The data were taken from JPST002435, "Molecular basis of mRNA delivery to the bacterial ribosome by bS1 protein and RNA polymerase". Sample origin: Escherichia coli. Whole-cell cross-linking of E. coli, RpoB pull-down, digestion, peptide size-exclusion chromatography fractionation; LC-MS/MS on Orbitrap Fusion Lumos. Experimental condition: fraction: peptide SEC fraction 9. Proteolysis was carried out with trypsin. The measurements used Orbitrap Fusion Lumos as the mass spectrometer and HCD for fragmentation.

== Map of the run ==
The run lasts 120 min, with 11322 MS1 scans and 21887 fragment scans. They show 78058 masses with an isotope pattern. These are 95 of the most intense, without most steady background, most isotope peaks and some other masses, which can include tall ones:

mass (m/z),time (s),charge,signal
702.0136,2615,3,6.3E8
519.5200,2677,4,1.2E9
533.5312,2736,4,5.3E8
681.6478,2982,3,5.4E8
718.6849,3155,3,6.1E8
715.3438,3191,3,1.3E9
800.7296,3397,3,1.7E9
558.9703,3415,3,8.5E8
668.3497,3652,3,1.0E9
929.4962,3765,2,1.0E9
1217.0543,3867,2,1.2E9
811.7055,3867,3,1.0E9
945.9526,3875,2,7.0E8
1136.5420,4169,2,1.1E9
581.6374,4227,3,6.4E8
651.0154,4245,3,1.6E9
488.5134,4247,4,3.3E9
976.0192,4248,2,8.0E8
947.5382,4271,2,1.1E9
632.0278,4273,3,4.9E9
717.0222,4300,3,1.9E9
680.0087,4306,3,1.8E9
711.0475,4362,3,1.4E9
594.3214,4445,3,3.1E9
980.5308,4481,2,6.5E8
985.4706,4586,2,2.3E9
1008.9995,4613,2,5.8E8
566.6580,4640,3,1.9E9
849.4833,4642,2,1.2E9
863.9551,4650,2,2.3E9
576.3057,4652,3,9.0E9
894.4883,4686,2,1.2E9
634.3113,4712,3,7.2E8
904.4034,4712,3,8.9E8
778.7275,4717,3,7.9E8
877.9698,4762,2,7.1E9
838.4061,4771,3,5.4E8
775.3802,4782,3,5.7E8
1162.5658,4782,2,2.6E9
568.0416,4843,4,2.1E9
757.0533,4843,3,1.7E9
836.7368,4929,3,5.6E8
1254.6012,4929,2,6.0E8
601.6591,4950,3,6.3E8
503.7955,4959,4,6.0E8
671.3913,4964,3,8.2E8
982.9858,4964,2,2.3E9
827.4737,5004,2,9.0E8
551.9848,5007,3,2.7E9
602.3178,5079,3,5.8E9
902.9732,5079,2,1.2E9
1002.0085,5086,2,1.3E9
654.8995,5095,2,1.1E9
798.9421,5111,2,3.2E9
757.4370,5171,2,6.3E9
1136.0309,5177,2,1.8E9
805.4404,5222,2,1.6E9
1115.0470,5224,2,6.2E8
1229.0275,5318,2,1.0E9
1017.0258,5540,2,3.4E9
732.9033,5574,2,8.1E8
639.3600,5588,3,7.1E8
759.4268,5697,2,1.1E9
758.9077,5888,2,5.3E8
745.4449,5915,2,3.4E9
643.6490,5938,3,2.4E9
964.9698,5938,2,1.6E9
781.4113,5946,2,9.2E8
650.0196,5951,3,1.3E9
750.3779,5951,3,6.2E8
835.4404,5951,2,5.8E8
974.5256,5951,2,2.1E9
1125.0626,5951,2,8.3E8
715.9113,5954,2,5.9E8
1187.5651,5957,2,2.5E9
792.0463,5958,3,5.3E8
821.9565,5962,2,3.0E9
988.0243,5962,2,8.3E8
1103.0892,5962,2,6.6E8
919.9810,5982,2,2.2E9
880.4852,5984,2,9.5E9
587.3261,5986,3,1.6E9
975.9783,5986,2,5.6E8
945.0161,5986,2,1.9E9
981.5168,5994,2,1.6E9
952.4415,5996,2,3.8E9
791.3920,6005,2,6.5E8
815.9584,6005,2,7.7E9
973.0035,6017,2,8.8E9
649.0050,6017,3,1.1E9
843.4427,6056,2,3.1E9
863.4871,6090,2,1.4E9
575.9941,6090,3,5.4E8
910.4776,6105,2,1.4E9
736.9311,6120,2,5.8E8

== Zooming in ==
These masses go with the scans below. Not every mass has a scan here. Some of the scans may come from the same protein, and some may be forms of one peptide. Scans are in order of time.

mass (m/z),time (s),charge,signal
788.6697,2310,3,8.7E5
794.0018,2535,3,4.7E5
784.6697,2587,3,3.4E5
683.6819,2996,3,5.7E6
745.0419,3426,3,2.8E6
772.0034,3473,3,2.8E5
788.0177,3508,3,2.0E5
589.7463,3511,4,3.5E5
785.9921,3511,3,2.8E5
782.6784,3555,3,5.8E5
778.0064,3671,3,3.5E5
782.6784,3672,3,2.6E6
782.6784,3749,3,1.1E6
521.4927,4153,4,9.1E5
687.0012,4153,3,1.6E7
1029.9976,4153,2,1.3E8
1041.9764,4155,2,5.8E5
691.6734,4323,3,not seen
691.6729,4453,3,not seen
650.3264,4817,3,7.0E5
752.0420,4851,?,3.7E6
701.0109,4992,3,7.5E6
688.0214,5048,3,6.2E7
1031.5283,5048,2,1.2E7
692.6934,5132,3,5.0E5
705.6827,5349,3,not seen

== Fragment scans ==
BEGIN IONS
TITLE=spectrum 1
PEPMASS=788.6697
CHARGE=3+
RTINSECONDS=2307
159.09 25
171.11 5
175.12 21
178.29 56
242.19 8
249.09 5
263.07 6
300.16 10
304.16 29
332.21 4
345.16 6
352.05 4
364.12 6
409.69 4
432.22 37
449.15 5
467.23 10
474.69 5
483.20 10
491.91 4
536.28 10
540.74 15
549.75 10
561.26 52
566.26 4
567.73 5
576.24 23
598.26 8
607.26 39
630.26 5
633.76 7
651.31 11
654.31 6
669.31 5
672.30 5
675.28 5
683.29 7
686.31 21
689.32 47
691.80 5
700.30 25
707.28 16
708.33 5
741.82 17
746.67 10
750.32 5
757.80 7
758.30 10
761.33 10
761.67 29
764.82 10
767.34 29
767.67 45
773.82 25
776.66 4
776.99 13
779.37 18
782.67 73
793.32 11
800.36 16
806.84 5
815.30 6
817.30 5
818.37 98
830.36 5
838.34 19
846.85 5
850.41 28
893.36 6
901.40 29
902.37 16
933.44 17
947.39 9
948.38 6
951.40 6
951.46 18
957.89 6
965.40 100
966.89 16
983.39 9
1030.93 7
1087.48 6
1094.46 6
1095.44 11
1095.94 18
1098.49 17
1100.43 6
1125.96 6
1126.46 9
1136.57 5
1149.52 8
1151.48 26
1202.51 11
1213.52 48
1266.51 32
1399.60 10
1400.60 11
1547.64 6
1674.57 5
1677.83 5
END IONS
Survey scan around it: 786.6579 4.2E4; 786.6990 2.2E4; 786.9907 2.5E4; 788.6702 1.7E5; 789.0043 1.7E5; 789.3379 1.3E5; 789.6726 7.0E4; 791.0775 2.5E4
Putative peptide: IGEVHDGAATM[Oxidation]DWM[Oxidation]EQEQER
Match confidence: secure, 99%
Ion assignments:
y7 965.40
y6 818.37
precursor-H2O+++ 782.67
y4 561.26
b12 1213.52
y5 689.32
precursor-CH4SO+++ isotope 767.67
b12++ 607.26
y3 432.22
y9 1266.51
y7-CH4SO 901.40
precursor-CH4SO+++ 767.34
y2 304.16
b9 850.41
y8 1151.48
b13++ 700.30
imm W 159.09
b14++ 773.82
y8++ 576.24
y1 175.12
b15++ 838.34
b8 779.37
b10 951.46
b19++ isotope 1095.94
b11 1098.49
b10-H2O 933.44
y6-H2O 800.36
y10++ 707.28
b17++ 966.89
b16++ 902.37
b11-H2O++ 540.74
b19++ 1095.44
b13 isotope 1400.60
y12++ 793.32
b6 651.31
y9-CH4SO 1202.51
y7++ 483.20
b14-H2O++ 764.82
b10-H2O++ 467.23
b3 300.16
b5 536.28
b13 1399.60
b11++ 549.75
y11++ isotope 758.30
y19++ isotope 1126.46
y7-H2O 947.39
y16++ 983.39
b12-CH4SO 1149.52
b12-H2O++ 598.26
y11++ 757.80
y9++ 633.76
b18++ 1030.93
y7-NH3 948.38
TM[Oxidation]D internal 364.12
b16-H2O++ 893.36
y19++ 1125.96
y16-CH4SO++ 951.40
M[Oxidation]D internal 263.07
y8-CH4SO 1087.48
b17-H2O++ 957.89
y5++ 345.16
y7-NH3++ 474.69
b7 708.33
b2 171.11
y5-NH3 672.30
TM[Oxidation] internal 249.09
y10-CH4SO++ 675.28
y8-NH3++ 567.73
M[Oxidation]DW internal 449.15
y6++ 409.69

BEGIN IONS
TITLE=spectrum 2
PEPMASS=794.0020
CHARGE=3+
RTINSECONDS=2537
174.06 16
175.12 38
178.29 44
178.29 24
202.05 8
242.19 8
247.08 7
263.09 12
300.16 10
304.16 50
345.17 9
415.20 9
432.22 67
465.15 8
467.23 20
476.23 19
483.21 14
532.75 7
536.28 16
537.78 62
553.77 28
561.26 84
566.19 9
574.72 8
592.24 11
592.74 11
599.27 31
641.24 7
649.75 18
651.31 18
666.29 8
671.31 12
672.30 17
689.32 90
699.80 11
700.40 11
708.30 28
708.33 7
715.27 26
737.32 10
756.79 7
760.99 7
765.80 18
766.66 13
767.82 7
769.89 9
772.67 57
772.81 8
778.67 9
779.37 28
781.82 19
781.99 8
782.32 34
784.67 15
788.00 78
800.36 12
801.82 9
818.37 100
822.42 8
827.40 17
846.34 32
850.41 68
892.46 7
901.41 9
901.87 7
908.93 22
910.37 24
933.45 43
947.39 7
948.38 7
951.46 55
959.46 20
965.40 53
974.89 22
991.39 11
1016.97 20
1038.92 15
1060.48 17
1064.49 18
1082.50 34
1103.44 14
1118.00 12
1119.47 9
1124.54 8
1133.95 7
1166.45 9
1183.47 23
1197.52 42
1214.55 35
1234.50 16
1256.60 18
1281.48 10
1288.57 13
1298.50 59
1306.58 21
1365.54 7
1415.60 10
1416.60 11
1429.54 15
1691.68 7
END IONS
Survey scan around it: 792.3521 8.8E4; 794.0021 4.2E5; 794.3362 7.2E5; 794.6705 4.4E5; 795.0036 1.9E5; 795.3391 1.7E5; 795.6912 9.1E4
Relative to scan 1, this peptide measures about 16.00 Da heavier. The peaks in common include that scan's y2, y3, y4, y5, y5++, y6, y7 and y7++. Moved by the same mass, divided by the ion's charge: that scan's b13 to 1415.60, b13++ to 708.30, b14++ to 781.82, b15++ to 846.34, b16++ to 910.37.
Putative peptide: IGEVHDGAATMDW[Dioxidation]M[Oxidation]EQEQER
Match confidence: probable, 90%
Ion assignments:
y6 818.37
y5 689.32
y4 561.26
precursor-H2O+++ 788.00
b9 850.41
y3 432.22
y9 1298.50
precursor-CH4SO+++ 772.67
b10 951.46
y7 965.40
y2 304.16
b10-H2O 933.45
b12 1197.52
y1 175.12
b14++ isotope 782.32
b11 1082.50
b15++ 846.34
b12++ 599.27
b13++ 708.30
b8 779.37
y10++ 715.27
b16++ 910.37
y8 1183.47
b17++ 974.89
b10-H2O++ 467.23
b14++ 781.82
b10++ 476.23
y11++ 765.80
y9++ 649.75
b6 651.31
b11-H2O 1064.49
y5-NH3 672.30
b5 536.28
y9-CH4SO 1234.50
y10 1429.54
b18++ 1038.92
y7++ 483.21
b19++ 1103.44
y5-H2O 671.31
y6-H2O 800.36
y16++ 991.39
b13 isotope 1416.60
y8++ isotope 592.74
y8++ 592.24
y9-NH3 1281.48
b3 300.16
b13 1415.60
y3-NH3 415.20
y7-CH4SO 901.41
y8-CH4SO 1119.47
y5++ 345.17
y8-NH3 1166.45
TMDW[Dioxidation] internal 566.19
b14-H2O++ 772.81
a9 822.42
MDW[Dioxidation] internal 465.15
y9-NH3++ 641.24
y19++ 1133.95
y10-CH4SO 1365.54
MD internal 247.08
y7-NH3 948.38
y11-H2O++ 756.79
b11-H2O++ 532.75
b15 1691.68
b7 708.33
y7-H2O 947.39

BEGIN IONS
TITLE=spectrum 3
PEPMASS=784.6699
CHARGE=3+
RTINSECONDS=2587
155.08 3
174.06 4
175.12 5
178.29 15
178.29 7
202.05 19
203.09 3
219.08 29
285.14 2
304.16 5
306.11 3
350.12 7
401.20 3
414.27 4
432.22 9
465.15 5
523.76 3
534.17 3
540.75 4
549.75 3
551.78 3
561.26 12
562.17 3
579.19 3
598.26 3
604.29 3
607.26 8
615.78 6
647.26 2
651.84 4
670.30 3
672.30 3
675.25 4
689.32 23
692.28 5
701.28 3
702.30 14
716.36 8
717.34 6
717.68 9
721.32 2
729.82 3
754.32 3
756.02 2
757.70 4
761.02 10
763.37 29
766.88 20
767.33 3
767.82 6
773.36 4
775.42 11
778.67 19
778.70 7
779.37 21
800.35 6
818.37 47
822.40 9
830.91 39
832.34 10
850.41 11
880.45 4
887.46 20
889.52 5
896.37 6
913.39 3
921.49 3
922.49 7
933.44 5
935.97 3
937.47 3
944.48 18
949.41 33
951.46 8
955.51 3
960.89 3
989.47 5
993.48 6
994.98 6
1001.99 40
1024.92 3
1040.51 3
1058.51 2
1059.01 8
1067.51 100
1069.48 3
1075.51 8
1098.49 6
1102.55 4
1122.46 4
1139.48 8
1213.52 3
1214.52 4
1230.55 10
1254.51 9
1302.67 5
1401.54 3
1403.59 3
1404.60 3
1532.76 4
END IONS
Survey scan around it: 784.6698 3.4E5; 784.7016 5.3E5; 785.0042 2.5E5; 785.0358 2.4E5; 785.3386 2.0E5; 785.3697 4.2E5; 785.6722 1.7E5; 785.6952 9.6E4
Compared with scan 1, the neutral mass is about 12.00 Da lighter. Recurring here: scan 1's b12, b12++, y1, y2, y3, y4, y5 and y6. Shifted by that mass, divided by the ion's charge: scan 1's b14++ to 767.82, b15++ to 832.34, b16++ to 896.37, b17++ to 960.89, b18++ to 1024.92.
Putative peptide: IGEVHDGAATM[Oxidation]DW[Trp->Kynurenin]MEQEQER
Match confidence: probable, 90%
Ion assignments:
y6 818.37
y7 949.41
y5 689.32
b8 779.37
precursor-H2O+++ 778.67
b13++ 702.30
y4 561.26
b9 850.41
b15++ 832.34
y9 1254.51
y3 432.22
b12++ 607.26
y8 1139.48
b10 951.46
b14++ 767.82
b11 1098.49
y6-H2O 800.35
b16++ 896.37
y10-H2O++ 692.28
y2 304.16
b10-H2O 933.44
y1 175.12
b11-H2O++ 540.75
y8-NH3 1122.46
y5-NH3 672.30
b17++ 960.89
y10 1401.54
b12-H2O++ 598.26
b18++ 1024.92
b13 isotope 1404.60
b13 1403.59
b11++ 549.75
y10++ 701.28
b12 1213.52

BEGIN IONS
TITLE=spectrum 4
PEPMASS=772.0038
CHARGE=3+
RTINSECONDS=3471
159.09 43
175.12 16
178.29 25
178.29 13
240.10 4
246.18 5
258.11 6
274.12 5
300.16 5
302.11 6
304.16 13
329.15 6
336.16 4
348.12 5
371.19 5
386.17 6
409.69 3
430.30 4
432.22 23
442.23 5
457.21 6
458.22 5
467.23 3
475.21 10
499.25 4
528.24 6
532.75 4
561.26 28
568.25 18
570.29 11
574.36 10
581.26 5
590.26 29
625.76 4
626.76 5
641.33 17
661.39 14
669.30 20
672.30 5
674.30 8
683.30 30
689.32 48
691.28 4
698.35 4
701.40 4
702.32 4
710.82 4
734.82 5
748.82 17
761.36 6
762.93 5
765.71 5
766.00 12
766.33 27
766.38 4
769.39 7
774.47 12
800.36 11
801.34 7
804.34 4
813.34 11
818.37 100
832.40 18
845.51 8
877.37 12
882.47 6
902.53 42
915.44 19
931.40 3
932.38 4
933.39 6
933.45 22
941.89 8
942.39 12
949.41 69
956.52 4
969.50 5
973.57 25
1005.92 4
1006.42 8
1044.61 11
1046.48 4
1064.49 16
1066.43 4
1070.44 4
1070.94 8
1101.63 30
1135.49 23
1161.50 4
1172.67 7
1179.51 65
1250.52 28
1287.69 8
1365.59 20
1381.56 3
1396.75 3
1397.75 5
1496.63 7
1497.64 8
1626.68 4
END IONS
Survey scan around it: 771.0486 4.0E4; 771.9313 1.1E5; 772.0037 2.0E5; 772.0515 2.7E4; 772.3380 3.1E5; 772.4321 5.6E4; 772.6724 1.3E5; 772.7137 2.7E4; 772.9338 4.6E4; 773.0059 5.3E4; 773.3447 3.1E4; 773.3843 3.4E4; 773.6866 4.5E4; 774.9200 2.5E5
Compared with scan 1, the neutral mass is about 50.00 Da lighter. Recurring here: that scan's b3, y1, y2, y3, y4, y5, y6 and y6++. Moved by the same mass, divided by the ion's charge: that scan's b14++ to 748.82, b15++ to 813.34, b16++ to 877.37, b17++ to 941.89, b18++ to 1005.92.
Putative peptide: IGEVHD[Dehydrated]GAATMDWMEQEQER
Match confidence: favoured, 80%
Ion assignments:
y6 818.37
y7 949.41
b12 1179.51
y5 689.32
imm W 159.09
b13++ 683.30
b12++ 590.26
y4 561.26
y9 1250.52
precursor-NH3+++ 766.33
y3 432.22
y8 1135.49
b10 933.45
b13 1365.59
b10-H2O 915.44
b9 832.40
y8++ 568.25
b14++ 748.82
y1 175.12
b11 1064.49
y2 304.16
precursor-H2O+++ 766.00
b16++ 877.37
b17++ isotope 942.39
b15++ 813.34
y6-H2O 800.36
y7++ 475.21
b13-H2O++ 674.30
b18++ isotope 1006.42
b17++ 941.89
b14 isotope 1497.64
b19++ isotope 1070.94
y6-NH3 801.34
b14 1496.63
b8 761.36
QEQ internal 386.17
EQ internal 258.11
DW internal 302.11
b12-H2O++ 581.26
y5-NH3 672.30
DW-CO internal 274.12
b3 300.16
b10-H2O++ 458.22
TMD internal 348.12
b19++ 1070.44
b18++ 1005.92
y10++ 691.28
b11++ 532.75
b12-H2O 1161.50
y5-H2O++ 336.16
y7-NH3 932.38
y9++ 625.76
EQ-H2O internal 240.10
b11-H2O 1046.48
b15-H2O++ 804.34
b10++ 467.23
y6++ 409.69
y7-H2O 931.40
y10 1381.56

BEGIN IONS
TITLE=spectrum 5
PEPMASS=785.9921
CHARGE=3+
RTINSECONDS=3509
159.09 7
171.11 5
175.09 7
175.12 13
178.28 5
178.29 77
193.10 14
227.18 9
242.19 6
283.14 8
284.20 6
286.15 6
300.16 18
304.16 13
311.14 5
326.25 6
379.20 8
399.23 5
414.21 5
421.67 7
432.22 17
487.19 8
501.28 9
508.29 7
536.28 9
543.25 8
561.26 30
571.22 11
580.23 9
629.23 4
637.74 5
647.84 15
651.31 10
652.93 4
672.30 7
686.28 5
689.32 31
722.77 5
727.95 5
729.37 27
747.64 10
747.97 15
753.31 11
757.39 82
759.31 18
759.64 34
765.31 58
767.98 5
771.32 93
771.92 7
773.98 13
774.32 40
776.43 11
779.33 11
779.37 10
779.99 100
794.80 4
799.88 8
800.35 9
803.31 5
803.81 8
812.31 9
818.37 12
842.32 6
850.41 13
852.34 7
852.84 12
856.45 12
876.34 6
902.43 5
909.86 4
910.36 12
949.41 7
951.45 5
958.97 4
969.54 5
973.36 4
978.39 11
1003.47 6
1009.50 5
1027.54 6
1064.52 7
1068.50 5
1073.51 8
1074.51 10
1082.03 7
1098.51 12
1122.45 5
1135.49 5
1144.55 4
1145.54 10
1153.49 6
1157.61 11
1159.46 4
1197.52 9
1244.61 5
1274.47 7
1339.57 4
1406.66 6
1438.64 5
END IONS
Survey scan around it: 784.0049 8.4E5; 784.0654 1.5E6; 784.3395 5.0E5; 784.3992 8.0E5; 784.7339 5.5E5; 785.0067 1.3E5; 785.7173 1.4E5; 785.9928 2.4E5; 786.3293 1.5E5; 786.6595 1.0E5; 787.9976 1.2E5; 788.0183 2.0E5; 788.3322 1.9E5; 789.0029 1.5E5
Compared with scan 1, the neutral mass is about 8.03 Da lighter. The peaks in common include scan 1's b8, b9, b10, y1, y2, y3, y4 and y5.
Putative peptide: IGEVHDGAATMDWMEQEQER with an aluminium ion in place of three protons (+23.958 Da) (unlocalised)
Match confidence: probable, 90%
Ion assignments:
precursor-H2O+++ 779.99
y5 689.32
y4 561.26
b3 300.16
y3 432.22
y1 175.12
y2 304.16
b9 850.41
y8-H2O++ 571.22
b8 779.37
b6 651.31
b12 1197.52
b5 536.28
y8++ 580.23
y4-H2O 543.25
y7++ 487.19
y6++ 421.67
y5-NH3 672.30
a5 508.29
imm W 159.09
y9 1274.47
y6 842.32
y2-H2O 286.15
b2 171.11
b10 951.45
y9++ 637.74
y3-H2O 414.21
y17+++ 686.28
b4 399.23
y7 973.36
y9-NH3++ 629.23

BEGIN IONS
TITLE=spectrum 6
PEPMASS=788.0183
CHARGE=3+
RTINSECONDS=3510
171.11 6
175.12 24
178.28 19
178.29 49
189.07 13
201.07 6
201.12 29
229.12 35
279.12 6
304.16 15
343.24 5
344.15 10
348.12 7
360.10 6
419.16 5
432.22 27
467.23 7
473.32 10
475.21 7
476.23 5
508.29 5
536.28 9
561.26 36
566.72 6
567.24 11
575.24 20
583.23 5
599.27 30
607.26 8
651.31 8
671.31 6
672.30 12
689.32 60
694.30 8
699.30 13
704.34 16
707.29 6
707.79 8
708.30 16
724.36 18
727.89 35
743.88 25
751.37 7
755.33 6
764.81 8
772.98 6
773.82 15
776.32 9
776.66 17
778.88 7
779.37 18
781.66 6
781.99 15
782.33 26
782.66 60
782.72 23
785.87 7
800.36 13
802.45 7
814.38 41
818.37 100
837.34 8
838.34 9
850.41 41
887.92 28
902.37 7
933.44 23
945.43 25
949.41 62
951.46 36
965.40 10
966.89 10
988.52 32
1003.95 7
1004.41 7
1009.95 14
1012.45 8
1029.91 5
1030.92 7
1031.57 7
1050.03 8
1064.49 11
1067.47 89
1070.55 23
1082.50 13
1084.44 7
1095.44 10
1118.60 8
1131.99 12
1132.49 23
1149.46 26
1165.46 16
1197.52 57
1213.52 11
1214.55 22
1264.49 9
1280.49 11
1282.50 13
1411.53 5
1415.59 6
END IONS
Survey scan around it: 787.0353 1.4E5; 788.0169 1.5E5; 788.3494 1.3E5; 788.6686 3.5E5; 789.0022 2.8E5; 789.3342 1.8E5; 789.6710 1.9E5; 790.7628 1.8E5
Putative peptide: unidentified

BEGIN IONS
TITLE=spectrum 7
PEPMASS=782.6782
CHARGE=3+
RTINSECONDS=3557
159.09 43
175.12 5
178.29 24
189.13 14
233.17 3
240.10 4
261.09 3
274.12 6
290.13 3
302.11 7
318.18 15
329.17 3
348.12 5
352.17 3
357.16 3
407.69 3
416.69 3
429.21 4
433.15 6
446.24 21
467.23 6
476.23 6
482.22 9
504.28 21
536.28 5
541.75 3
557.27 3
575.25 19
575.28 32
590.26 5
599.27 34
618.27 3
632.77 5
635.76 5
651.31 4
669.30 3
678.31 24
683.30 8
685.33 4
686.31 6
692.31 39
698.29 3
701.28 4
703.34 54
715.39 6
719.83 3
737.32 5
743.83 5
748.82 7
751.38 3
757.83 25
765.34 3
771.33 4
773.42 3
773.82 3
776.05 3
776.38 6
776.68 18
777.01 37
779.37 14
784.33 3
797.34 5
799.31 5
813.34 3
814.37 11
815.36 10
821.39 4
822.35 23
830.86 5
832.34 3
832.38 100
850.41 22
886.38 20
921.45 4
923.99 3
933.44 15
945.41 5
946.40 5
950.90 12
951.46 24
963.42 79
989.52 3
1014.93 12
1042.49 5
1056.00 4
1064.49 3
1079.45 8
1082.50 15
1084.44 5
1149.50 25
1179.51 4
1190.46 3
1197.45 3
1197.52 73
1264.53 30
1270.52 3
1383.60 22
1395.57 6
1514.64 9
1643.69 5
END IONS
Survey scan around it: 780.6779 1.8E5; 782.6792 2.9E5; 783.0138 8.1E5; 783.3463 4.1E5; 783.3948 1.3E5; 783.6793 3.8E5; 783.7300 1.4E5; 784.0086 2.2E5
Relative to scan 5, this peptide measures about 9.94 Da lighter. Recurring here: scan 5's b5, b6, b8, b9, b10, b12 and y1. Moved by the same mass, divided by the ion's charge: that scan's y6 to 832.38, y6++ to 416.69, y7 to 963.42, y7++ to 482.22, y8++ to 575.25.
Putative peptide: IGEVHDGAATMDWMEQEQE[Methyl]R
Match confidence: favoured, 75%
Other contenders: IGEVHDGAATMDWMEQEQER[Methyl] - outside chance, 10%
Ion assignments (best match):
y6 832.38
y7 963.42
b12 1197.52
y5 703.34
imm W 159.09
b13++ 692.31
precursor-NH3+++ 777.01
b12++ 599.27
y4 575.28
y9 1264.53
b14++ 757.83
y8 1149.50
b10 951.46
b15++ 822.35
b13 1383.60
b9 850.41
y3 446.24
b16++ 886.38
y8++ 575.25
precursor-H2O+++ 776.68
b11 1082.50
y2 318.18
b10-H2O 933.44
b8 779.37
b18++ 1014.93
b17++ 950.90
y6-H2O 814.37
y6-NH3 815.36
y7++ 482.22
b14 1514.64
y18-H2O++ 1079.45
b13-H2O++ 683.30
y11++ 748.82
DW internal 302.11
y10 1395.57
DW-CO internal 274.12
MDW internal 433.15
b10-H2O++ 467.23
b10++ 476.23
y5-NH3 686.31
b5 536.28
y1 175.12
b12-H2O++ 590.26
y7-H2O 945.41
y7-NH3 946.40
y9++ 632.77
TMD internal 348.12
b15 1643.69
b6 651.31
b12-H2O 1179.51
y3-NH3 429.21
y5-H2O 685.33
b11++ 541.75
y12++ 784.33
b11-H2O 1064.49
y6++ 416.69
y4-H2O 557.27
y5++ 352.17
a8 751.38
b15-H2O++ 813.34
y6-H2O++ 407.69
y10++ 698.29
ME internal 261.09

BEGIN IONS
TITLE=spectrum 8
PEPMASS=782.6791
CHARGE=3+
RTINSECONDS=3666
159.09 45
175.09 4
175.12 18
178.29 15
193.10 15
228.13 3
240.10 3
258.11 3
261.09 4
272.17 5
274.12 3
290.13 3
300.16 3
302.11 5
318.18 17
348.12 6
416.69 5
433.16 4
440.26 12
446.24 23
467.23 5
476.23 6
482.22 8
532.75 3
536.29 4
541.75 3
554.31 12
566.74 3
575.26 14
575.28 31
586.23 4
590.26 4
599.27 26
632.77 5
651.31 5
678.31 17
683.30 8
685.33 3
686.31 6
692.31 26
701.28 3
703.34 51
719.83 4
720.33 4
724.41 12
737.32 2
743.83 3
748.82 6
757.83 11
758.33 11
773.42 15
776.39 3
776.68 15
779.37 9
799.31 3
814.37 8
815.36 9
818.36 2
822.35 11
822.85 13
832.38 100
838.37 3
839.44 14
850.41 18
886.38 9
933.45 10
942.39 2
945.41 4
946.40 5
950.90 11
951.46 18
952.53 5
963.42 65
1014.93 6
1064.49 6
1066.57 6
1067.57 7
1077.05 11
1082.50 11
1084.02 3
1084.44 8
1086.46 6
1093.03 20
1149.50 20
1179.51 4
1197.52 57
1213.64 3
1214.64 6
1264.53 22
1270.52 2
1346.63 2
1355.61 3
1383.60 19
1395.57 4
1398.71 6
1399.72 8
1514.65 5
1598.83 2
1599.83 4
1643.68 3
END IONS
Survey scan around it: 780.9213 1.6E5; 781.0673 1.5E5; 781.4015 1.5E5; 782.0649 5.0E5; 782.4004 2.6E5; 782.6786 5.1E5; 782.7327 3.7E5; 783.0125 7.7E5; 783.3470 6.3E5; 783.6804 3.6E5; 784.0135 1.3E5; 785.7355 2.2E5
Relative to scan 5, the neutral mass is about 9.94 Da lighter. The peaks in common include that scan's b3, b5, b6, b8, b9, b10, b12 and y1. Moved by the same mass, divided by the ion's charge: that scan's y6 to 832.38, y6++ to 416.69, y7 to 963.42, y7++ to 482.22, y8++ to 575.26.
Putative peptide: IGEVHDGAATMDWMEQEQE[Methyl]R
Match confidence: probable, 90%
Ion assignments:
y6 832.38
y7 963.42
b12 1197.52
y5 703.34
imm W 159.09
y4 575.28
b12++ 599.27
b13++ 692.31
y3 446.24
y9 1264.53
y8 1149.50
b13 1383.60
b10 951.46
b9 850.41
y1 175.12
y2 318.18
precursor-H2O+++ 776.68
y8++ 575.26
b15++ isotope 822.85
b14++ isotope 758.33
b17++ 950.90
b11 1082.50
b14++ 757.83
b15++ 822.35
b10-H2O 933.45
b16++ 886.38
b8 779.37
y6-NH3 815.36
b13-H2O++ 683.30
y6-H2O 814.37
y7++ 482.22
y5-NH3 686.31
y11++ 748.82
b19++ 1086.46
b11-H2O 1064.49
b18++ 1014.93
TMD internal 348.12
b10++ 476.23
b14 1514.65
y9++ 632.77
b6 651.31
y7-NH3 946.40
b10-H2O++ 467.23
DW internal 302.11
y6++ 416.69
MDW internal 433.16
b5 536.29
y7-H2O 945.41
b12-H2O 1179.51
b12-H2O++ 590.26
y10 1395.57
ME internal 261.09
b15 1643.68
DW-CO internal 274.12
EQ internal 258.11
y5-H2O 685.33
y8-NH3++ 566.74
b3 300.16
b11++ 541.75
b11-H2O++ 532.75
EQ-H2O internal 240.10
a13 1355.61
b17-NH3++ 942.39

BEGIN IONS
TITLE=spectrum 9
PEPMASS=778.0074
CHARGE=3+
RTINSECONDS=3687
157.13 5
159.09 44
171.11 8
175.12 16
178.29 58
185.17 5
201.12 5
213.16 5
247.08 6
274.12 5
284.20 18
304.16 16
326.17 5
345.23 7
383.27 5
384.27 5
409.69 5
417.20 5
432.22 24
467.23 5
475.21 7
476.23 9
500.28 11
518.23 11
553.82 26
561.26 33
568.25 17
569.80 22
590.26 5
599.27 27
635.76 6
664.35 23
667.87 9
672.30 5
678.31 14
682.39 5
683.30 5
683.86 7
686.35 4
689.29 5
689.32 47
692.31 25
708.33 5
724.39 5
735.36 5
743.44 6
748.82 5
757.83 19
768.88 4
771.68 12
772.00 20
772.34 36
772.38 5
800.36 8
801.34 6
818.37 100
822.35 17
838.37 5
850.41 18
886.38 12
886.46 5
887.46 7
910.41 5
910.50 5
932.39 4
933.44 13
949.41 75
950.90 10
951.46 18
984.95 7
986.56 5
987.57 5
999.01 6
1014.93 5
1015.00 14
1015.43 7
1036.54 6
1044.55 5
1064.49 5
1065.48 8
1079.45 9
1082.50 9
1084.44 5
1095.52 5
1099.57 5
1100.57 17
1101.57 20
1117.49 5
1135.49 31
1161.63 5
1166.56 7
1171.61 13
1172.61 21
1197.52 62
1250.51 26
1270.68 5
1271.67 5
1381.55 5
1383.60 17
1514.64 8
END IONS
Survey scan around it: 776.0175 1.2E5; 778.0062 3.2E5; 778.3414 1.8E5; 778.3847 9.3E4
Relative to scan 8, this peptide measures about 14.02 Da lighter. Shared peaks include that scan's b13++, b14, b14++, b15++, b16++, b17++, b18++ and y1. Shifted by that mass, divided by the ion's charge: scan 8's b19++ to 1079.45, y2 to 304.16, y3 to 432.22, y4 to 561.26, y5 to 689.32.
Putative peptide: IGEVHDGAATMDWMEQEQER
Match confidence: secure, 99%
Ion assignments:
y6 818.37
y7 949.41
b12 1197.52
y5 689.32
imm W 159.09
precursor-NH3+++ 772.34
y4 561.26
y8 1135.49
b12++ 599.27
y9 1250.51
b13++ 692.31
y3 432.22
precursor-H2O+++ 772.00
b14++ 757.83
b10 951.46
b9 850.41
y8++ 568.25
b13 1383.60
b15++ 822.35
y2 304.16
y1 175.12
b10-H2O 933.44
b16++ 886.38
b17++ 950.90
b11 1082.50
b19++ 1079.45
b10++ 476.23
y6-H2O 800.36
b14 1514.64
b2 171.11
y7++ 475.21
b18++ isotope 1015.43
y6-NH3 801.34
MD internal 247.08
y5-NH3 672.30
b14-H2O++ 748.82
y10 1381.55
b7 708.33
b18++ 1014.93
b10-H2O++ 467.23
b13-H2O++ 683.30
y6++ 409.69
b11-H2O 1064.49
b12-H2O++ 590.26
y7-NH3 932.39

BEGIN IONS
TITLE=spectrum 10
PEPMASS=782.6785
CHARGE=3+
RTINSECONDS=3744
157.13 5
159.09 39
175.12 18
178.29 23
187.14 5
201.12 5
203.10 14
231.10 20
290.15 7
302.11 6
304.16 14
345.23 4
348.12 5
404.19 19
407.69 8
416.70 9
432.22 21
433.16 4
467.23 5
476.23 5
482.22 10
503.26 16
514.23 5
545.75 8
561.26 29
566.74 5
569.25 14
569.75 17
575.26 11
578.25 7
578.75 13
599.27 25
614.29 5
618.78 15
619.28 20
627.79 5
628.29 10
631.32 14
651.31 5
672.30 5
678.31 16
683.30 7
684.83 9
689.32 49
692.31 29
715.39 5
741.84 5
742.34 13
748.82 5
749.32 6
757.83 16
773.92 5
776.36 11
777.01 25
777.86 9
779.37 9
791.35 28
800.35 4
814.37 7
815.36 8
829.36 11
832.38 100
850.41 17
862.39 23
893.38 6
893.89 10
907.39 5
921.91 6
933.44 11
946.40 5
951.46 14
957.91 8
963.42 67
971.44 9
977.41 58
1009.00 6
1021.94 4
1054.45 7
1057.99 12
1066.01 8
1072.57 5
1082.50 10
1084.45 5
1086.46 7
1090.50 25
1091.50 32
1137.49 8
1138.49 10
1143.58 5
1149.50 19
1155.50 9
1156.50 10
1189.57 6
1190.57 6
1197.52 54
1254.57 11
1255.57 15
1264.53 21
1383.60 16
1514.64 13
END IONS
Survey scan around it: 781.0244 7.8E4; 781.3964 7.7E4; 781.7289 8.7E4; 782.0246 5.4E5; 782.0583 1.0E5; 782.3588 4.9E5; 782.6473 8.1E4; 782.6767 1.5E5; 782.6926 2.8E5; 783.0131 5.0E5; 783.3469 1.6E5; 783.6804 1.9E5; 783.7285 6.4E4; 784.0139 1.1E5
Same precursor as scan 8. A modification may sit on another residue here, which would move the fragments between the two sites. Recurring here: scan 8's y6, y6++, y7, y7++, y8, y8++, y9 and y11++.
Putative peptide: IGEVHDGAATMDWME[Methyl]QEQER
Match confidence: probable, 90%
Ion assignments:
y6 832.38
y7 963.42
b12 1197.52
y5 689.32
imm W 159.09
b13++ 692.31
y4 561.26
b12++ 599.27
y3 432.22
y9 1264.53
y8 1149.50
y1 175.12
b9 850.41
b13 1383.60
b14++ 757.83
b10 951.46
y2 304.16
b14 1514.64
b10-H2O 933.44
b15++ 829.36
y8++ 575.26
b16++ isotope 893.89
b11 1082.50
y7++ 482.22
b8 779.37
y6++ 416.70
y6-H2O++ 407.69
y6-NH3 815.36
b17++ 957.91
y6-H2O 814.37
b19++ 1086.46
b13-H2O++ 683.30
b16++ 893.38
y11++ isotope 749.32
DW internal 302.11
y11++ 748.82
y8-NH3++ 566.74
y7-NH3 946.40
b6 651.31
b10++ 476.23
b10-H2O++ 467.23
y5-NH3 672.30
TMD internal 348.12
MDW internal 433.16
b18++ 1021.94

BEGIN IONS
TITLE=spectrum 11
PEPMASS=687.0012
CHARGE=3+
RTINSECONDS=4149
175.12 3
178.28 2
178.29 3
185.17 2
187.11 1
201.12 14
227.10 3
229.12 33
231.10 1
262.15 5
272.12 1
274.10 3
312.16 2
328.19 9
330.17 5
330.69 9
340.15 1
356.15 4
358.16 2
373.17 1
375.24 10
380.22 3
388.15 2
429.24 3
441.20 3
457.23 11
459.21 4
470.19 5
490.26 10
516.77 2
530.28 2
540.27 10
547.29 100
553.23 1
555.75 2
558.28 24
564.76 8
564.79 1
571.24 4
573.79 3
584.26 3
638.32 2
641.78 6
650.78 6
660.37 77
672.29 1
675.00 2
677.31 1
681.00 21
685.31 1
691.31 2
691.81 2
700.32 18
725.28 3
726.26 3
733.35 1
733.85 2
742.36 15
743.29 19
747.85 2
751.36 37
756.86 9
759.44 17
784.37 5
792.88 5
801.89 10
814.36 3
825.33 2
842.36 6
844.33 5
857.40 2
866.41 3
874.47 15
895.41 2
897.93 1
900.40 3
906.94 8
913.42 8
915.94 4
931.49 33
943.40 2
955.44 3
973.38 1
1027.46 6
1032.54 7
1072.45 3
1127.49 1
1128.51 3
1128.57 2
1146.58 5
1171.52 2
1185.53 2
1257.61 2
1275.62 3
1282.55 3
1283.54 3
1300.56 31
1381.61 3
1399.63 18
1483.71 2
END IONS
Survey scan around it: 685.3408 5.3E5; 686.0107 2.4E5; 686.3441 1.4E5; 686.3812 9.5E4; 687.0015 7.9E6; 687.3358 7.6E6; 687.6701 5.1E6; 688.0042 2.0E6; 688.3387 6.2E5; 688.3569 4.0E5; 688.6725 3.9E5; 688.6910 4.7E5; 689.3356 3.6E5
Putative peptide: VEVETPEENTGDVIGDLSR
Match confidence: secure, 99%
Ion assignments:
y5 547.29
y6 660.37
y14++ 751.36
b2 229.12
y9 931.49
b12 1300.56
b5 558.28
precursor-H2O+++ 681.00
b13 1399.63
y7 759.44
y8 874.47
y14-H2O++ 742.36
a2 201.12
b4 457.23
y3 375.24
b5-H2O 540.27
y4 490.26
y15++ 801.89
y6++ 330.69
b3 328.19
b8 913.42
y17-H2O++ 906.94
y10 1032.54
b9 1027.46
VET internal 330.17
b7 784.37
y15-H2O++ 792.88
y2 262.15
y11 1146.58
PEEN internal 470.19
y17++ 915.94
PEE internal 356.15
PEENT internal 571.24
EVET internal 459.21
b10 1128.51
y11++ 573.79
y7++ 380.22
b13-H2O 1381.61
y1 175.12
TGD internal 274.10
y12 1275.62
b12-NH3 1283.54
PE internal 227.10
y16++ 866.41
a4 429.24
b12-H2O 1282.55
a5 530.28
y16-H2O++ 857.40
VET-H2O internal 312.16
b11 1185.53
y10++ 516.77
y12++ 638.32
EVE internal 358.16
NTGD internal 388.15
b8-H2O 895.41
y11-H2O 1128.57
y14-H2O 1483.71
y12-H2O 1257.61
TGDV internal 373.17
y11-H2O++ 564.79
ET internal 231.10
GDV internal 272.12
EVE-H2O internal 340.15

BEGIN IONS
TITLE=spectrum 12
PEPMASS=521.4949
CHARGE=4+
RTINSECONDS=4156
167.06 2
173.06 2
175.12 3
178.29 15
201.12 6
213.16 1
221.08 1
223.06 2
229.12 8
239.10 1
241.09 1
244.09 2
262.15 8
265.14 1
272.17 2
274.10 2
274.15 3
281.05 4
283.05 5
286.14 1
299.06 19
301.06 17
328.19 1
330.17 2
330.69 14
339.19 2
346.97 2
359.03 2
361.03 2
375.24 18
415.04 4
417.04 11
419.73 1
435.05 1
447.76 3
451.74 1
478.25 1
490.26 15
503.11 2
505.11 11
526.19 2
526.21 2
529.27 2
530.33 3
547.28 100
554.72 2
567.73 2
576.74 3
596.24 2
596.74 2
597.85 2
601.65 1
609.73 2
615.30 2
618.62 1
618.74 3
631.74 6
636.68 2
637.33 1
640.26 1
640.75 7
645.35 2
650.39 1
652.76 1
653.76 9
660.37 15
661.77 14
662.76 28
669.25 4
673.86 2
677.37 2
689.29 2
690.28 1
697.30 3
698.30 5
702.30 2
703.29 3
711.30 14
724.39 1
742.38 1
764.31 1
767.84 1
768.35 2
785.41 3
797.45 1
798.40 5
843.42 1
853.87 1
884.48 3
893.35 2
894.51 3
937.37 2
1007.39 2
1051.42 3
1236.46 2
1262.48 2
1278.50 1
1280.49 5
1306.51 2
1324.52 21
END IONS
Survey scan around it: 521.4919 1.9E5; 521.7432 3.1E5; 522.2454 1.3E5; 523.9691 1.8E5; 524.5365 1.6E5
Against scan 11, the neutral mass is about 23.97 Da heavier. Recurring here: that scan's b3, y1, y2, y3, y4, y5, y6 and y6++. Moved by the same mass: that scan's b8 to 937.37, b9 to 1051.42, b12 to 1324.52.
Putative peptide: VEVETPEENTGDVIGDLSR + an aluminium ion in place of three protons (+23.958 Da) (site open)
Match confidence: probable, 90%
Ion assignments:
y5 547.28
b12 1324.52
y3 375.24
y6 660.37
y4 490.26
y6++ 330.69
b2 229.12
y2 262.15
a2 201.12
y1 175.12
y5++ 274.15
b9 1051.42
EN internal 244.09
b12-H2O 1306.51
VET internal 330.17
y5-H2O 529.27
GD internal 173.06
TGD internal 274.10
b8 937.37
IGD internal 286.14
y5-H2O++ 265.14
b3 328.19
b6-H2O 637.33
VI internal 213.16

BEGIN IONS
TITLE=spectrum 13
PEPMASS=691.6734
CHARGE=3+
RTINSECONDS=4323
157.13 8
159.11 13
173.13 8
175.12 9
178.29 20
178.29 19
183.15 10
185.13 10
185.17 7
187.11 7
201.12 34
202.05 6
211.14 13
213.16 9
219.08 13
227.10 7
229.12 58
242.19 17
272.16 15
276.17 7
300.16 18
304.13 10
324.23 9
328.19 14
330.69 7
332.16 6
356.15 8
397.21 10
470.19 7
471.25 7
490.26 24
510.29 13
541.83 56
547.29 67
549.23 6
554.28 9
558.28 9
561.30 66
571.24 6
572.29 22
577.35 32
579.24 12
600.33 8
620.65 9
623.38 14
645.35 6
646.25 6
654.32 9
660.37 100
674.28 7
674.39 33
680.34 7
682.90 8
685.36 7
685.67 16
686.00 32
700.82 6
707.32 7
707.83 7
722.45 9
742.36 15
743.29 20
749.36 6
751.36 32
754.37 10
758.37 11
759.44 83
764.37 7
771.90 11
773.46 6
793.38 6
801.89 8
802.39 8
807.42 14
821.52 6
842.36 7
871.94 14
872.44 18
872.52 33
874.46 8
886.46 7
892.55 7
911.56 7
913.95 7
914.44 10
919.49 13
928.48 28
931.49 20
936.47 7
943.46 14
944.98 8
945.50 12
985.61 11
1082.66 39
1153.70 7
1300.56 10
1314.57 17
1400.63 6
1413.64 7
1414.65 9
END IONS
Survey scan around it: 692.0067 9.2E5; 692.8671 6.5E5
Relative to scan 11, the neutral mass is about 14.02 Da heavier. The peaks in common include that scan's y5, y6, y6++, y7, y8, y9, y14++ and y15++. Moved by the same mass: that scan's b4 to 471.25, b5 to 572.29, b12 to 1314.57, b13 to 1413.64.
Putative peptide: VEVE[Methyl]TPEENTGDVIGDLSR
Match confidence: probable, 90%
Ion assignments:
y6 660.37
y7 759.44
y5 547.29
b2 229.12
a2 201.12
y14++ 751.36
precursor-NH3+++ 686.00
y4 490.26
b5 572.29
y9 931.49
b12 1314.57
precursor-H2O+++ 685.67
y14-H2O++ 742.36
b3 328.19
y17-H2O++ isotope 914.44
b5-H2O 554.28
b13 isotope 1414.65
y1 175.12
y15++ isotope 802.39
PEE internal 356.15
y8 874.46
y15++ 801.89
y17-H2O++ 913.95
y6++ 330.69
b4 471.25
b13 1413.64
PEEN internal 470.19
y15-NH3++ 793.38
PEENT internal 571.24

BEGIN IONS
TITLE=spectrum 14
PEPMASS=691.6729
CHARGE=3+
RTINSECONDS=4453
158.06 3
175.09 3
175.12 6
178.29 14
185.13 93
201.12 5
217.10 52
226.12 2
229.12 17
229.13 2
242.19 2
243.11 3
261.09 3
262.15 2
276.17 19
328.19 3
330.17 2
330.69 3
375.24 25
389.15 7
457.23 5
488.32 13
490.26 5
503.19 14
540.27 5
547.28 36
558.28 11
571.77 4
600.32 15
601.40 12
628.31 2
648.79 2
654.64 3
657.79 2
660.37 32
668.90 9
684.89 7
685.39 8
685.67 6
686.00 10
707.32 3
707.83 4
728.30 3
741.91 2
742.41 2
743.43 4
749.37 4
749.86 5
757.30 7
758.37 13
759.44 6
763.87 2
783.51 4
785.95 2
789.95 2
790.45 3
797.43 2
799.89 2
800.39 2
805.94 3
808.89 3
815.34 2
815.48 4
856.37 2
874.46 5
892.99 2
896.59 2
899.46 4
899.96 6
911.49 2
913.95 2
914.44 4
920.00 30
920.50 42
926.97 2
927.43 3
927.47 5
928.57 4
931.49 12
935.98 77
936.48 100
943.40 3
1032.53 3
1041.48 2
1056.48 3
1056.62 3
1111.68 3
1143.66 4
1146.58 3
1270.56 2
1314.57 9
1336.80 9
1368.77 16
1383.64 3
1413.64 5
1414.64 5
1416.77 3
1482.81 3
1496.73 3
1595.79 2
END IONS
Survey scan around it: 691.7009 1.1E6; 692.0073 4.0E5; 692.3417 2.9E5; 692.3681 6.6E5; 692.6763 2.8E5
Putative peptide: VEVETPE[Methyl]ENTGDVIGDLSR
Match confidence: uncertain, 45%
Other contenders: VEVETPEE[Methyl]NTGDVIGDLSR - uncertain, 45%
Ion assignments (best match):
y5 547.28
y6 660.37
y3 375.24
b2 229.12
y14++ 758.37
y9 931.49
b5 558.28
precursor-NH3+++ 686.00
b12 1314.57
y7 759.44
y1 175.12
precursor-H2O+++ 685.67
a2 201.12
b5-H2O 540.27
y8 874.46
y4 490.26
b13 isotope 1414.64
b13 1413.64
b4 457.23
y14-NH3++ 749.86
y17-H2O++ isotope 914.44
y14-H2O++ 749.37
b3 328.19
b8 927.43
y6++ 330.69
y11 1146.58
y10 1032.53
y15++ 808.89
y15-H2O++ isotope 800.39
VET internal 330.17
y2 262.15
b9 1041.48
y15-H2O++ 799.89
y7-NH3 742.41
y17-H2O++ 913.95

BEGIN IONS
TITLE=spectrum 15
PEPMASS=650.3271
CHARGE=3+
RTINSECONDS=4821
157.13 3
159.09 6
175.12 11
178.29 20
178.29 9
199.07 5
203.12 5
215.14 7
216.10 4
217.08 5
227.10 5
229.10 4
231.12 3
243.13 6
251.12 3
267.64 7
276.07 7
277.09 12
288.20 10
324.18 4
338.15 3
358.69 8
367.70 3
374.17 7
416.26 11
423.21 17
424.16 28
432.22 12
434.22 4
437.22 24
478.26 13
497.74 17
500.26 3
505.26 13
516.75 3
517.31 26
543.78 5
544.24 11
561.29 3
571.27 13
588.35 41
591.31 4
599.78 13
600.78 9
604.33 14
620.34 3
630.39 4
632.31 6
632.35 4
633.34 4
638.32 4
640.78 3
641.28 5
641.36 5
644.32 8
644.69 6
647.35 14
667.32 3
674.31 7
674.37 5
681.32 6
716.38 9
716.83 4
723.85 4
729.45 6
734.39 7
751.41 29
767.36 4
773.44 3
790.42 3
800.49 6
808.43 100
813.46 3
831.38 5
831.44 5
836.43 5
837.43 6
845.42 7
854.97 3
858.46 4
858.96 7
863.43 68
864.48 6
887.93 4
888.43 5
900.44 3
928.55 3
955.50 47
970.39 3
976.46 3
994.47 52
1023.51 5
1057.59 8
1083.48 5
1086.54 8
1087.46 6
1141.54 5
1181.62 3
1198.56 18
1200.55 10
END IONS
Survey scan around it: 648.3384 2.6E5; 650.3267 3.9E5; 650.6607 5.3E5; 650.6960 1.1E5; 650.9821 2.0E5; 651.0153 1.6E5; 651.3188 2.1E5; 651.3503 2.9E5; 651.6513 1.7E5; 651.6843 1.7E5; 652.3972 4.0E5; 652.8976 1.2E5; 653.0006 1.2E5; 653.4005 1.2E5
Putative peptide: HAEVPLSEMFGYATQLR
Match confidence: secure, 99%
Ion assignments:
y7 808.43
b8 863.43
b9 994.47
y8 955.50
y5 588.35
y6 751.41
y4 517.31
b4 437.22
b11 1198.56
b9++ 497.74
b8-H2O++ 423.21
b6 647.35
b10++ 571.27
b11++ 599.78
y8++ 478.26
b8++ 432.22
y3 416.26
y1 175.12
y2 288.20
b7-H2O 716.38
y9 1086.54
b7-H2O++ 358.69
precursor-H2O+++ 644.32
b5++ 267.64
b8-H2O 845.42
b7 734.39
b12++ 681.32
b16++ isotope 888.43
b10 1141.54
SE-H2O internal 199.07
SE internal 217.08
y9++ 543.78
b16++ 887.93
b13++ 716.83
b6++ 324.18
b14++ 767.36
b9-H2O 976.46
y7-H2O 790.42
b3 338.15
b7++ 367.70

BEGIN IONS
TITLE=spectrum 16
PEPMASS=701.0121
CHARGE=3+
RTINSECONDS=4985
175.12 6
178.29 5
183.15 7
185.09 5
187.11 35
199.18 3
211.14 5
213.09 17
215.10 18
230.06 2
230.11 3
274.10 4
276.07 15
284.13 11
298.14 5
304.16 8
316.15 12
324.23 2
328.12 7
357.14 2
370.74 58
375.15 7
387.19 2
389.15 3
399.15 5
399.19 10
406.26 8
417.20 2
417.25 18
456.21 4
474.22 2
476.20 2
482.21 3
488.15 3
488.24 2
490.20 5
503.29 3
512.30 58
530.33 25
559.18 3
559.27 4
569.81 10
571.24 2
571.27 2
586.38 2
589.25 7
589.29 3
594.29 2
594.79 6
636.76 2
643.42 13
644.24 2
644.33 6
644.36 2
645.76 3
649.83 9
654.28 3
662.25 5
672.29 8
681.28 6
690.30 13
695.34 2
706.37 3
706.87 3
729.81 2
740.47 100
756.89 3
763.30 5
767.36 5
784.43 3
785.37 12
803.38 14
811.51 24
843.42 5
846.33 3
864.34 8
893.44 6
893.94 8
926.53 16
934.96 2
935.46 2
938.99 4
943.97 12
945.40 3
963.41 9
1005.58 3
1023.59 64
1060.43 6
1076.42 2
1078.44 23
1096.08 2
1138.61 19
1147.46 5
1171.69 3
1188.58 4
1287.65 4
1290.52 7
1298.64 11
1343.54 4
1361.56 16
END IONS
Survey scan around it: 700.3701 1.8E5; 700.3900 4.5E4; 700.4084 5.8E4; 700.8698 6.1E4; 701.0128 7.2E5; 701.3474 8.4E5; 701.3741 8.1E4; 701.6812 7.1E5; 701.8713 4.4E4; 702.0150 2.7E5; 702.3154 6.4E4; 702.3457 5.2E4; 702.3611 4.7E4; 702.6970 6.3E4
Putative peptide: DVTTGDTLC[Carbamidomethyl]DPDAPIILER
Match confidence: secure, 99%
Ion assignments:
y6 740.47
y9 1023.59
y6++ 370.74
y9++ 512.30
a2 187.11
y4 530.33
y7 811.51
b10 1078.44
y10 1138.61
b2 215.10
y3 417.25
DP internal 213.09
b13 1361.56
y8 926.53
C[Carbamidomethyl]D internal 276.07
b8 803.38
b7 690.30
y5 643.42
b8-H2O 785.37
y17++ 943.97
b3 316.15
PDA internal 284.13
y11 1298.64
b4-H2O 399.19
y10++ 569.81
y11++ 649.83
b9 963.41
y2 304.16
y16++ isotope 893.94
y7++ 406.26
b7-H2O 672.29
b6 589.25
DPD internal 328.12
TTGD internal 375.15
PI-CO internal 183.15
b12 1290.52
y16++ 893.44
y1 175.12
b10-H2O 1060.43
b3-H2O 298.14
PI internal 211.14
DPDA internal 399.15
DTLC[Carbamidomethyl] internal 490.20
DP-CO internal 185.09
b13-H2O 1343.54
b5-H2O 456.21
TGD internal 274.10
y9-H2O 1005.58
y12++ isotope 706.87
y13++ 756.89
C[Carbamidomethyl]DPD internal 488.15
b9-H2O 945.40
y12++ 706.37
LC[Carbamidomethyl]D internal 389.15
y9-H2O++ 503.29
y17-H2O++ isotope 935.46
b6-H2O 571.24
b4 417.20
y17-H2O++ 934.96
PII internal 324.23
GDTL internal 387.19
b5 474.22

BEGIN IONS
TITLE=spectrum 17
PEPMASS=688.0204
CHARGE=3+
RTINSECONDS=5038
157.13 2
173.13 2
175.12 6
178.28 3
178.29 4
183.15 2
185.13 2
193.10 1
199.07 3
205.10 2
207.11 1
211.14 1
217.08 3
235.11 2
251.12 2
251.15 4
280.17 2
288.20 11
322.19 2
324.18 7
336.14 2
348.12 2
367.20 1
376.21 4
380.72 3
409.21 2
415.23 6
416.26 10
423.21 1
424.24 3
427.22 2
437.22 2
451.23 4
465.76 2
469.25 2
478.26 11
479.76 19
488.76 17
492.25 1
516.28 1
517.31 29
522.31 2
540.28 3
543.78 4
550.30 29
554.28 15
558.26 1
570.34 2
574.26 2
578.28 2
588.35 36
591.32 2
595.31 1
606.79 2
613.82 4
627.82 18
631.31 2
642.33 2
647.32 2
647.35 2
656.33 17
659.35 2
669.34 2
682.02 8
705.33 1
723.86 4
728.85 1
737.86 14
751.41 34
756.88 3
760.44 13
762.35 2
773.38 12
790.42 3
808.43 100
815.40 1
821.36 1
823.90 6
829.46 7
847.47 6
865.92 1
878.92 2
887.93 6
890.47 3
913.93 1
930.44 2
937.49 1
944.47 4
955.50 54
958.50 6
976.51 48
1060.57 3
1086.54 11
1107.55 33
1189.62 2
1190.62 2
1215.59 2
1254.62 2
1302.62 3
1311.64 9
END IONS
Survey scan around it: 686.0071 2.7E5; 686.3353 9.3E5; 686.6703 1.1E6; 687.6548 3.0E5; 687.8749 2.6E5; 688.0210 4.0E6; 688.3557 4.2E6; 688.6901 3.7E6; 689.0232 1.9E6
Against scan 15, the neutral mass is about 113.08 Da heavier. The peaks in common include that scan's y4, y5, y6, y7, y8, y8++, y9 and y9++. Moved by the same mass, divided by the ion's charge: that scan's b3 to 451.23 (b4 here), b4 to 550.30 (b5 here), b5++ to 324.18 (b6++ here), b6 to 760.44 (b7 here), b6++ to 380.72 (b7++ here).
Putative peptide: IHAEVPLSEMFGYATQLR
Match confidence: secure, 98%
Ion assignments:
y7 808.43
y8 955.50
b9 976.51
y5 588.35
y6 751.41
b10 1107.55
b5 550.30
y4 517.31
b9-H2O++ 479.76
b11++ 627.82
b9++ 488.76
b12++ 656.33
b10++ 554.28
b13++ 737.86
b7 760.44
b14++ 773.38
y9 1086.54
y2 288.20
y8++ 478.26
y3 416.26
b12 1311.64
precursor-H2O+++ 682.02
b8-H2O 829.46
b6++ 324.18
b9-H2O 958.50
b8-H2O++ 415.23
y1 175.12
b15++ 823.90
b8 847.47
b16++ 887.93
y9++ 543.78
b17++ 944.47
b4 451.23
b2 251.15
y6++ 376.21
SE-H2O internal 199.07
b7++ 380.72
b8++ 424.24
SE internal 217.08
y13++ 756.88
y7-H2O 790.42
y11 1302.62
b11 1254.62
HAEV internal 437.22
y10 1215.59
PLSE internal 427.22
b16-H2O++ 878.92
a5 522.31
b6 647.35
PL-CO internal 183.15
YA internal 235.11
MFG internal 336.14
y8-H2O++ 469.25
y5-H2O 570.34
b12-H2O++ 647.32
FG internal 205.10
SEM internal 348.12
b3 322.19
YA-CO internal 207.11
b13-H2O++ 728.85
y8-H2O 937.49
y6-H2O++ 367.20
PLSEM internal 558.26
PLSEMF internal 705.33
PL internal 211.14

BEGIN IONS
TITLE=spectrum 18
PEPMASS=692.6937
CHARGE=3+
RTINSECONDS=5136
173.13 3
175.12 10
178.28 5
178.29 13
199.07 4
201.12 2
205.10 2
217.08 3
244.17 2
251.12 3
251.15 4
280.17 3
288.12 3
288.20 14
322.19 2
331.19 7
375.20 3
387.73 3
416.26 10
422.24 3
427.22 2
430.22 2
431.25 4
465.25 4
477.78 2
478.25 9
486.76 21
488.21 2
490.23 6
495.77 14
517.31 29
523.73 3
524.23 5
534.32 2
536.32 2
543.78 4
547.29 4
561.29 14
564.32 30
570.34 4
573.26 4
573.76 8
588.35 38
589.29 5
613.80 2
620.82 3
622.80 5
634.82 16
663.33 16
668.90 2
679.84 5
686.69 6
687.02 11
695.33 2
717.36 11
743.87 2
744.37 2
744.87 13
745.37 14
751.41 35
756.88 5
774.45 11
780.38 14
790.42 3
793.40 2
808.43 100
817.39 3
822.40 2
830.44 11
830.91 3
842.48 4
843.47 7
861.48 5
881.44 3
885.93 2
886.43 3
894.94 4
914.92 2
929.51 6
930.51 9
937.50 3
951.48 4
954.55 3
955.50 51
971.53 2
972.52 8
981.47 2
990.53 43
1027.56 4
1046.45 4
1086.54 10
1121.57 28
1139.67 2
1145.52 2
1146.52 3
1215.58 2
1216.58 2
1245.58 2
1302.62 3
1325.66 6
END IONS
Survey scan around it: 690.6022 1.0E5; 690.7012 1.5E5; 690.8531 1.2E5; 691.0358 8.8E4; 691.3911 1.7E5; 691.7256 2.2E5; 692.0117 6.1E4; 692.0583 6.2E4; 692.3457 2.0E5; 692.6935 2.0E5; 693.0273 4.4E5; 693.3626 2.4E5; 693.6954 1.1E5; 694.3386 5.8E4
Relative to scan 17, this peptide measures about 14.02 Da heavier. Recurring here: that scan's y7, y8, y8++, y9, y9++, y10, y11 and y13++. Moved by the same mass, divided by the ion's charge: scan 17's b4 to 465.25, b5 to 564.32, b6++ to 331.19, b7 to 774.45, b7++ to 387.73.
Putative peptide: IHAE[Methyl]VPLSEMFGYATQLR
Match confidence: probable, 90%
Ion assignments:
y7 808.43
y8 955.50
b9 990.53
y5 588.35
y6 751.41
b5 564.32
y4 517.31
b10 1121.57
b9-H2O++ 486.76
b11++ 634.82
b12++ 663.33
b13++ isotope 745.37
b9++ 495.77
y2 288.20
b10++ 561.29
b14++ 780.38
b13++ 744.87
b7 774.45
precursor-NH3+++ 687.02
y9 1086.54
y3 416.26
y1 175.12
y8++ 478.25
b9-H2O 972.52
b8-H2O 843.47
b6++ 331.19
precursor-H2O+++ 686.69
b12 1325.66
b8 861.48
y13++ 756.88
SE-H2O internal 199.07
b17++ 951.48
b16++ 894.94
b2 251.15
y9++ 543.78
b4 465.25
b8++ 431.25
y5-H2O 570.34
b8-H2O++ 422.24
y8-H2O 937.50
y11 1302.62
b15++ 830.91
b7++ 387.73
b16-H2O++ isotope 886.43
LS-CO internal 173.13
y7-H2O 790.42
SE internal 217.08
FG internal 205.10
a5 536.32
y10 isotope 1216.58
b16-H2O++ 885.93
LS internal 201.12
y10 1215.58
PLSE internal 427.22
b3 322.19

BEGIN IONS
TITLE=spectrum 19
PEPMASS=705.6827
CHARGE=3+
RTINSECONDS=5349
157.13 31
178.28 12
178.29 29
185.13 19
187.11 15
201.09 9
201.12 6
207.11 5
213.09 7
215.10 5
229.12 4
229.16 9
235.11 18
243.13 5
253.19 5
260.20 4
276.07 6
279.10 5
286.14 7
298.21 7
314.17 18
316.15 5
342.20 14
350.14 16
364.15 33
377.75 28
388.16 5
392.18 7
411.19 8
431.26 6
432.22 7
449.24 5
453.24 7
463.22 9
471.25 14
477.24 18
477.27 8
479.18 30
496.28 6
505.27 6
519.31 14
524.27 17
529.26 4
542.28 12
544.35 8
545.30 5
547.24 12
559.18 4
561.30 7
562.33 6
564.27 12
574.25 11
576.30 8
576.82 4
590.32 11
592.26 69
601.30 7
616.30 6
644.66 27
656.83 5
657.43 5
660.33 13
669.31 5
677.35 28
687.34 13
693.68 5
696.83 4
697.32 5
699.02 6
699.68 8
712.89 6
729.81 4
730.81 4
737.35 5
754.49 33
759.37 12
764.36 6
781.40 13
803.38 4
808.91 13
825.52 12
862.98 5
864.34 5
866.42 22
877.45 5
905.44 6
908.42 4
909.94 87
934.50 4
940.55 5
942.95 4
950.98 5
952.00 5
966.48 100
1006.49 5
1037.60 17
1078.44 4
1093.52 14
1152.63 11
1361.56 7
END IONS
Relative to scan 16, the neutral mass is about 14.01 Da heavier. The peaks in common include scan 16's b2, b3, b8, b10 and b13. Moved by the same mass, divided by the ion's charge: scan 16's y3 to 431.26, y4 to 544.35, y5 to 657.43, y6 to 754.49, y6++ to 377.75.
Putative peptide: DVTTGDTLC[Carbamidomethyl]DPDAPIILE[Methyl]R
Match confidence: probable, 85%
Ion assignments:
y6 754.49
y6++ 377.75
y9 1037.60
a2 187.11
y9++ 519.31
y7 825.52
y10 1152.63
y4 544.35
precursor-H2O+++ 699.68
b13 1361.56
y3 431.26
y17++ 950.98
y8 940.55
y5 657.43
b2 215.10
b3 316.15
y11++ 656.83
b8 803.38
y10++ 576.82
b10 1078.44

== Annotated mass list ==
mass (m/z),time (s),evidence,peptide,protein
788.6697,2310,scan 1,IGEVHDGAATM[Oxidation]DWM[Oxidation]EQEQER,fusA
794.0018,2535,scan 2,IGEVHDGAATMDW[Dioxidation]M[Oxidation]EQEQER,fusA
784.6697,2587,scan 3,IGEVHDGAATM[Oxidation]DW[Trp->Kynurenin]MEQEQER,fusA
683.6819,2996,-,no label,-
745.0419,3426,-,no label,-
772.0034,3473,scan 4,IGEVHD[Dehydrated]GAATMDWMEQEQER (uncertain),"fusA, if the peptide is right"
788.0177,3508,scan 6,no label,-
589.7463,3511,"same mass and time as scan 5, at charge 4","IGEVHDGAATMDWMEQEQER and an aluminium ion in place of three protons (+23.958 Da), position not fixed by the fragments",fusA
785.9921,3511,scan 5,IGEVHDGAATMDWMEQEQER + an aluminium ion in place of three protons (+23.958 Da) (site open),fusA
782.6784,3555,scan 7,IGEVHDGAATMDWMEQEQE[Methyl]R (site uncertain),fusA
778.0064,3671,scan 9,IGEVHDGAATMDWMEQEQER,fusA
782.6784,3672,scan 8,IGEVHDGAATMDWMEQEQE[Methyl]R,fusA
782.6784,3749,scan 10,IGEVHDGAATMDWME[Methyl]QEQER,fusA
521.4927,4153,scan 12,"VEVETPEENTGDVIGDLSR and an aluminium ion in place of three protons (+23.958 Da), position not fixed by the fragments",fusA
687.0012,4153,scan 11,VEVETPEENTGDVIGDLSR,fusA
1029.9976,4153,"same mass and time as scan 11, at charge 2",VEVETPEENTGDVIGDLSR,fusA
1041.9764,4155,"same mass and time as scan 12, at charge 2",VEVETPEENTGDVIGDLSR with an aluminium ion in place of three protons (+23.958 Da); the site is not settled,fusA
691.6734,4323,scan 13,VEVE[Methyl]TPEENTGDVIGDLSR,fusA
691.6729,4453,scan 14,VEVETPE[Methyl]ENTGDVIGDLSR (site uncertain),fusA
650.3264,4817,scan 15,HAEVPLSEMFGYATQLR,fusA
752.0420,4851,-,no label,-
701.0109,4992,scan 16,DVTTGDTLC[Carbamidomethyl]DPDAPIILER,fusA
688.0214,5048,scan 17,IHAEVPLSEMFGYATQLR,fusA
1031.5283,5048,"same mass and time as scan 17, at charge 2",IHAEVPLSEMFGYATQLR,fusA
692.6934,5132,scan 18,IHAE[Methyl]VPLSEMFGYATQLR,fusA
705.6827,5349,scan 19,DVTTGDTLC[Carbamidomethyl]DPDAPIILE[Methyl]R,fusA

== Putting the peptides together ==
- Scans 1, 2, 3, 5, 7, 8, 9, 10, 11, 12, 13, 14, 15, 16, 17, 18 and 19: 5 peptides of Elongation factor G (fusA, P0A6N0). These scans cover residues 40-59, 390-408, 619-637 and 654-671 of its 704 residues. Scan 4 may belong here too.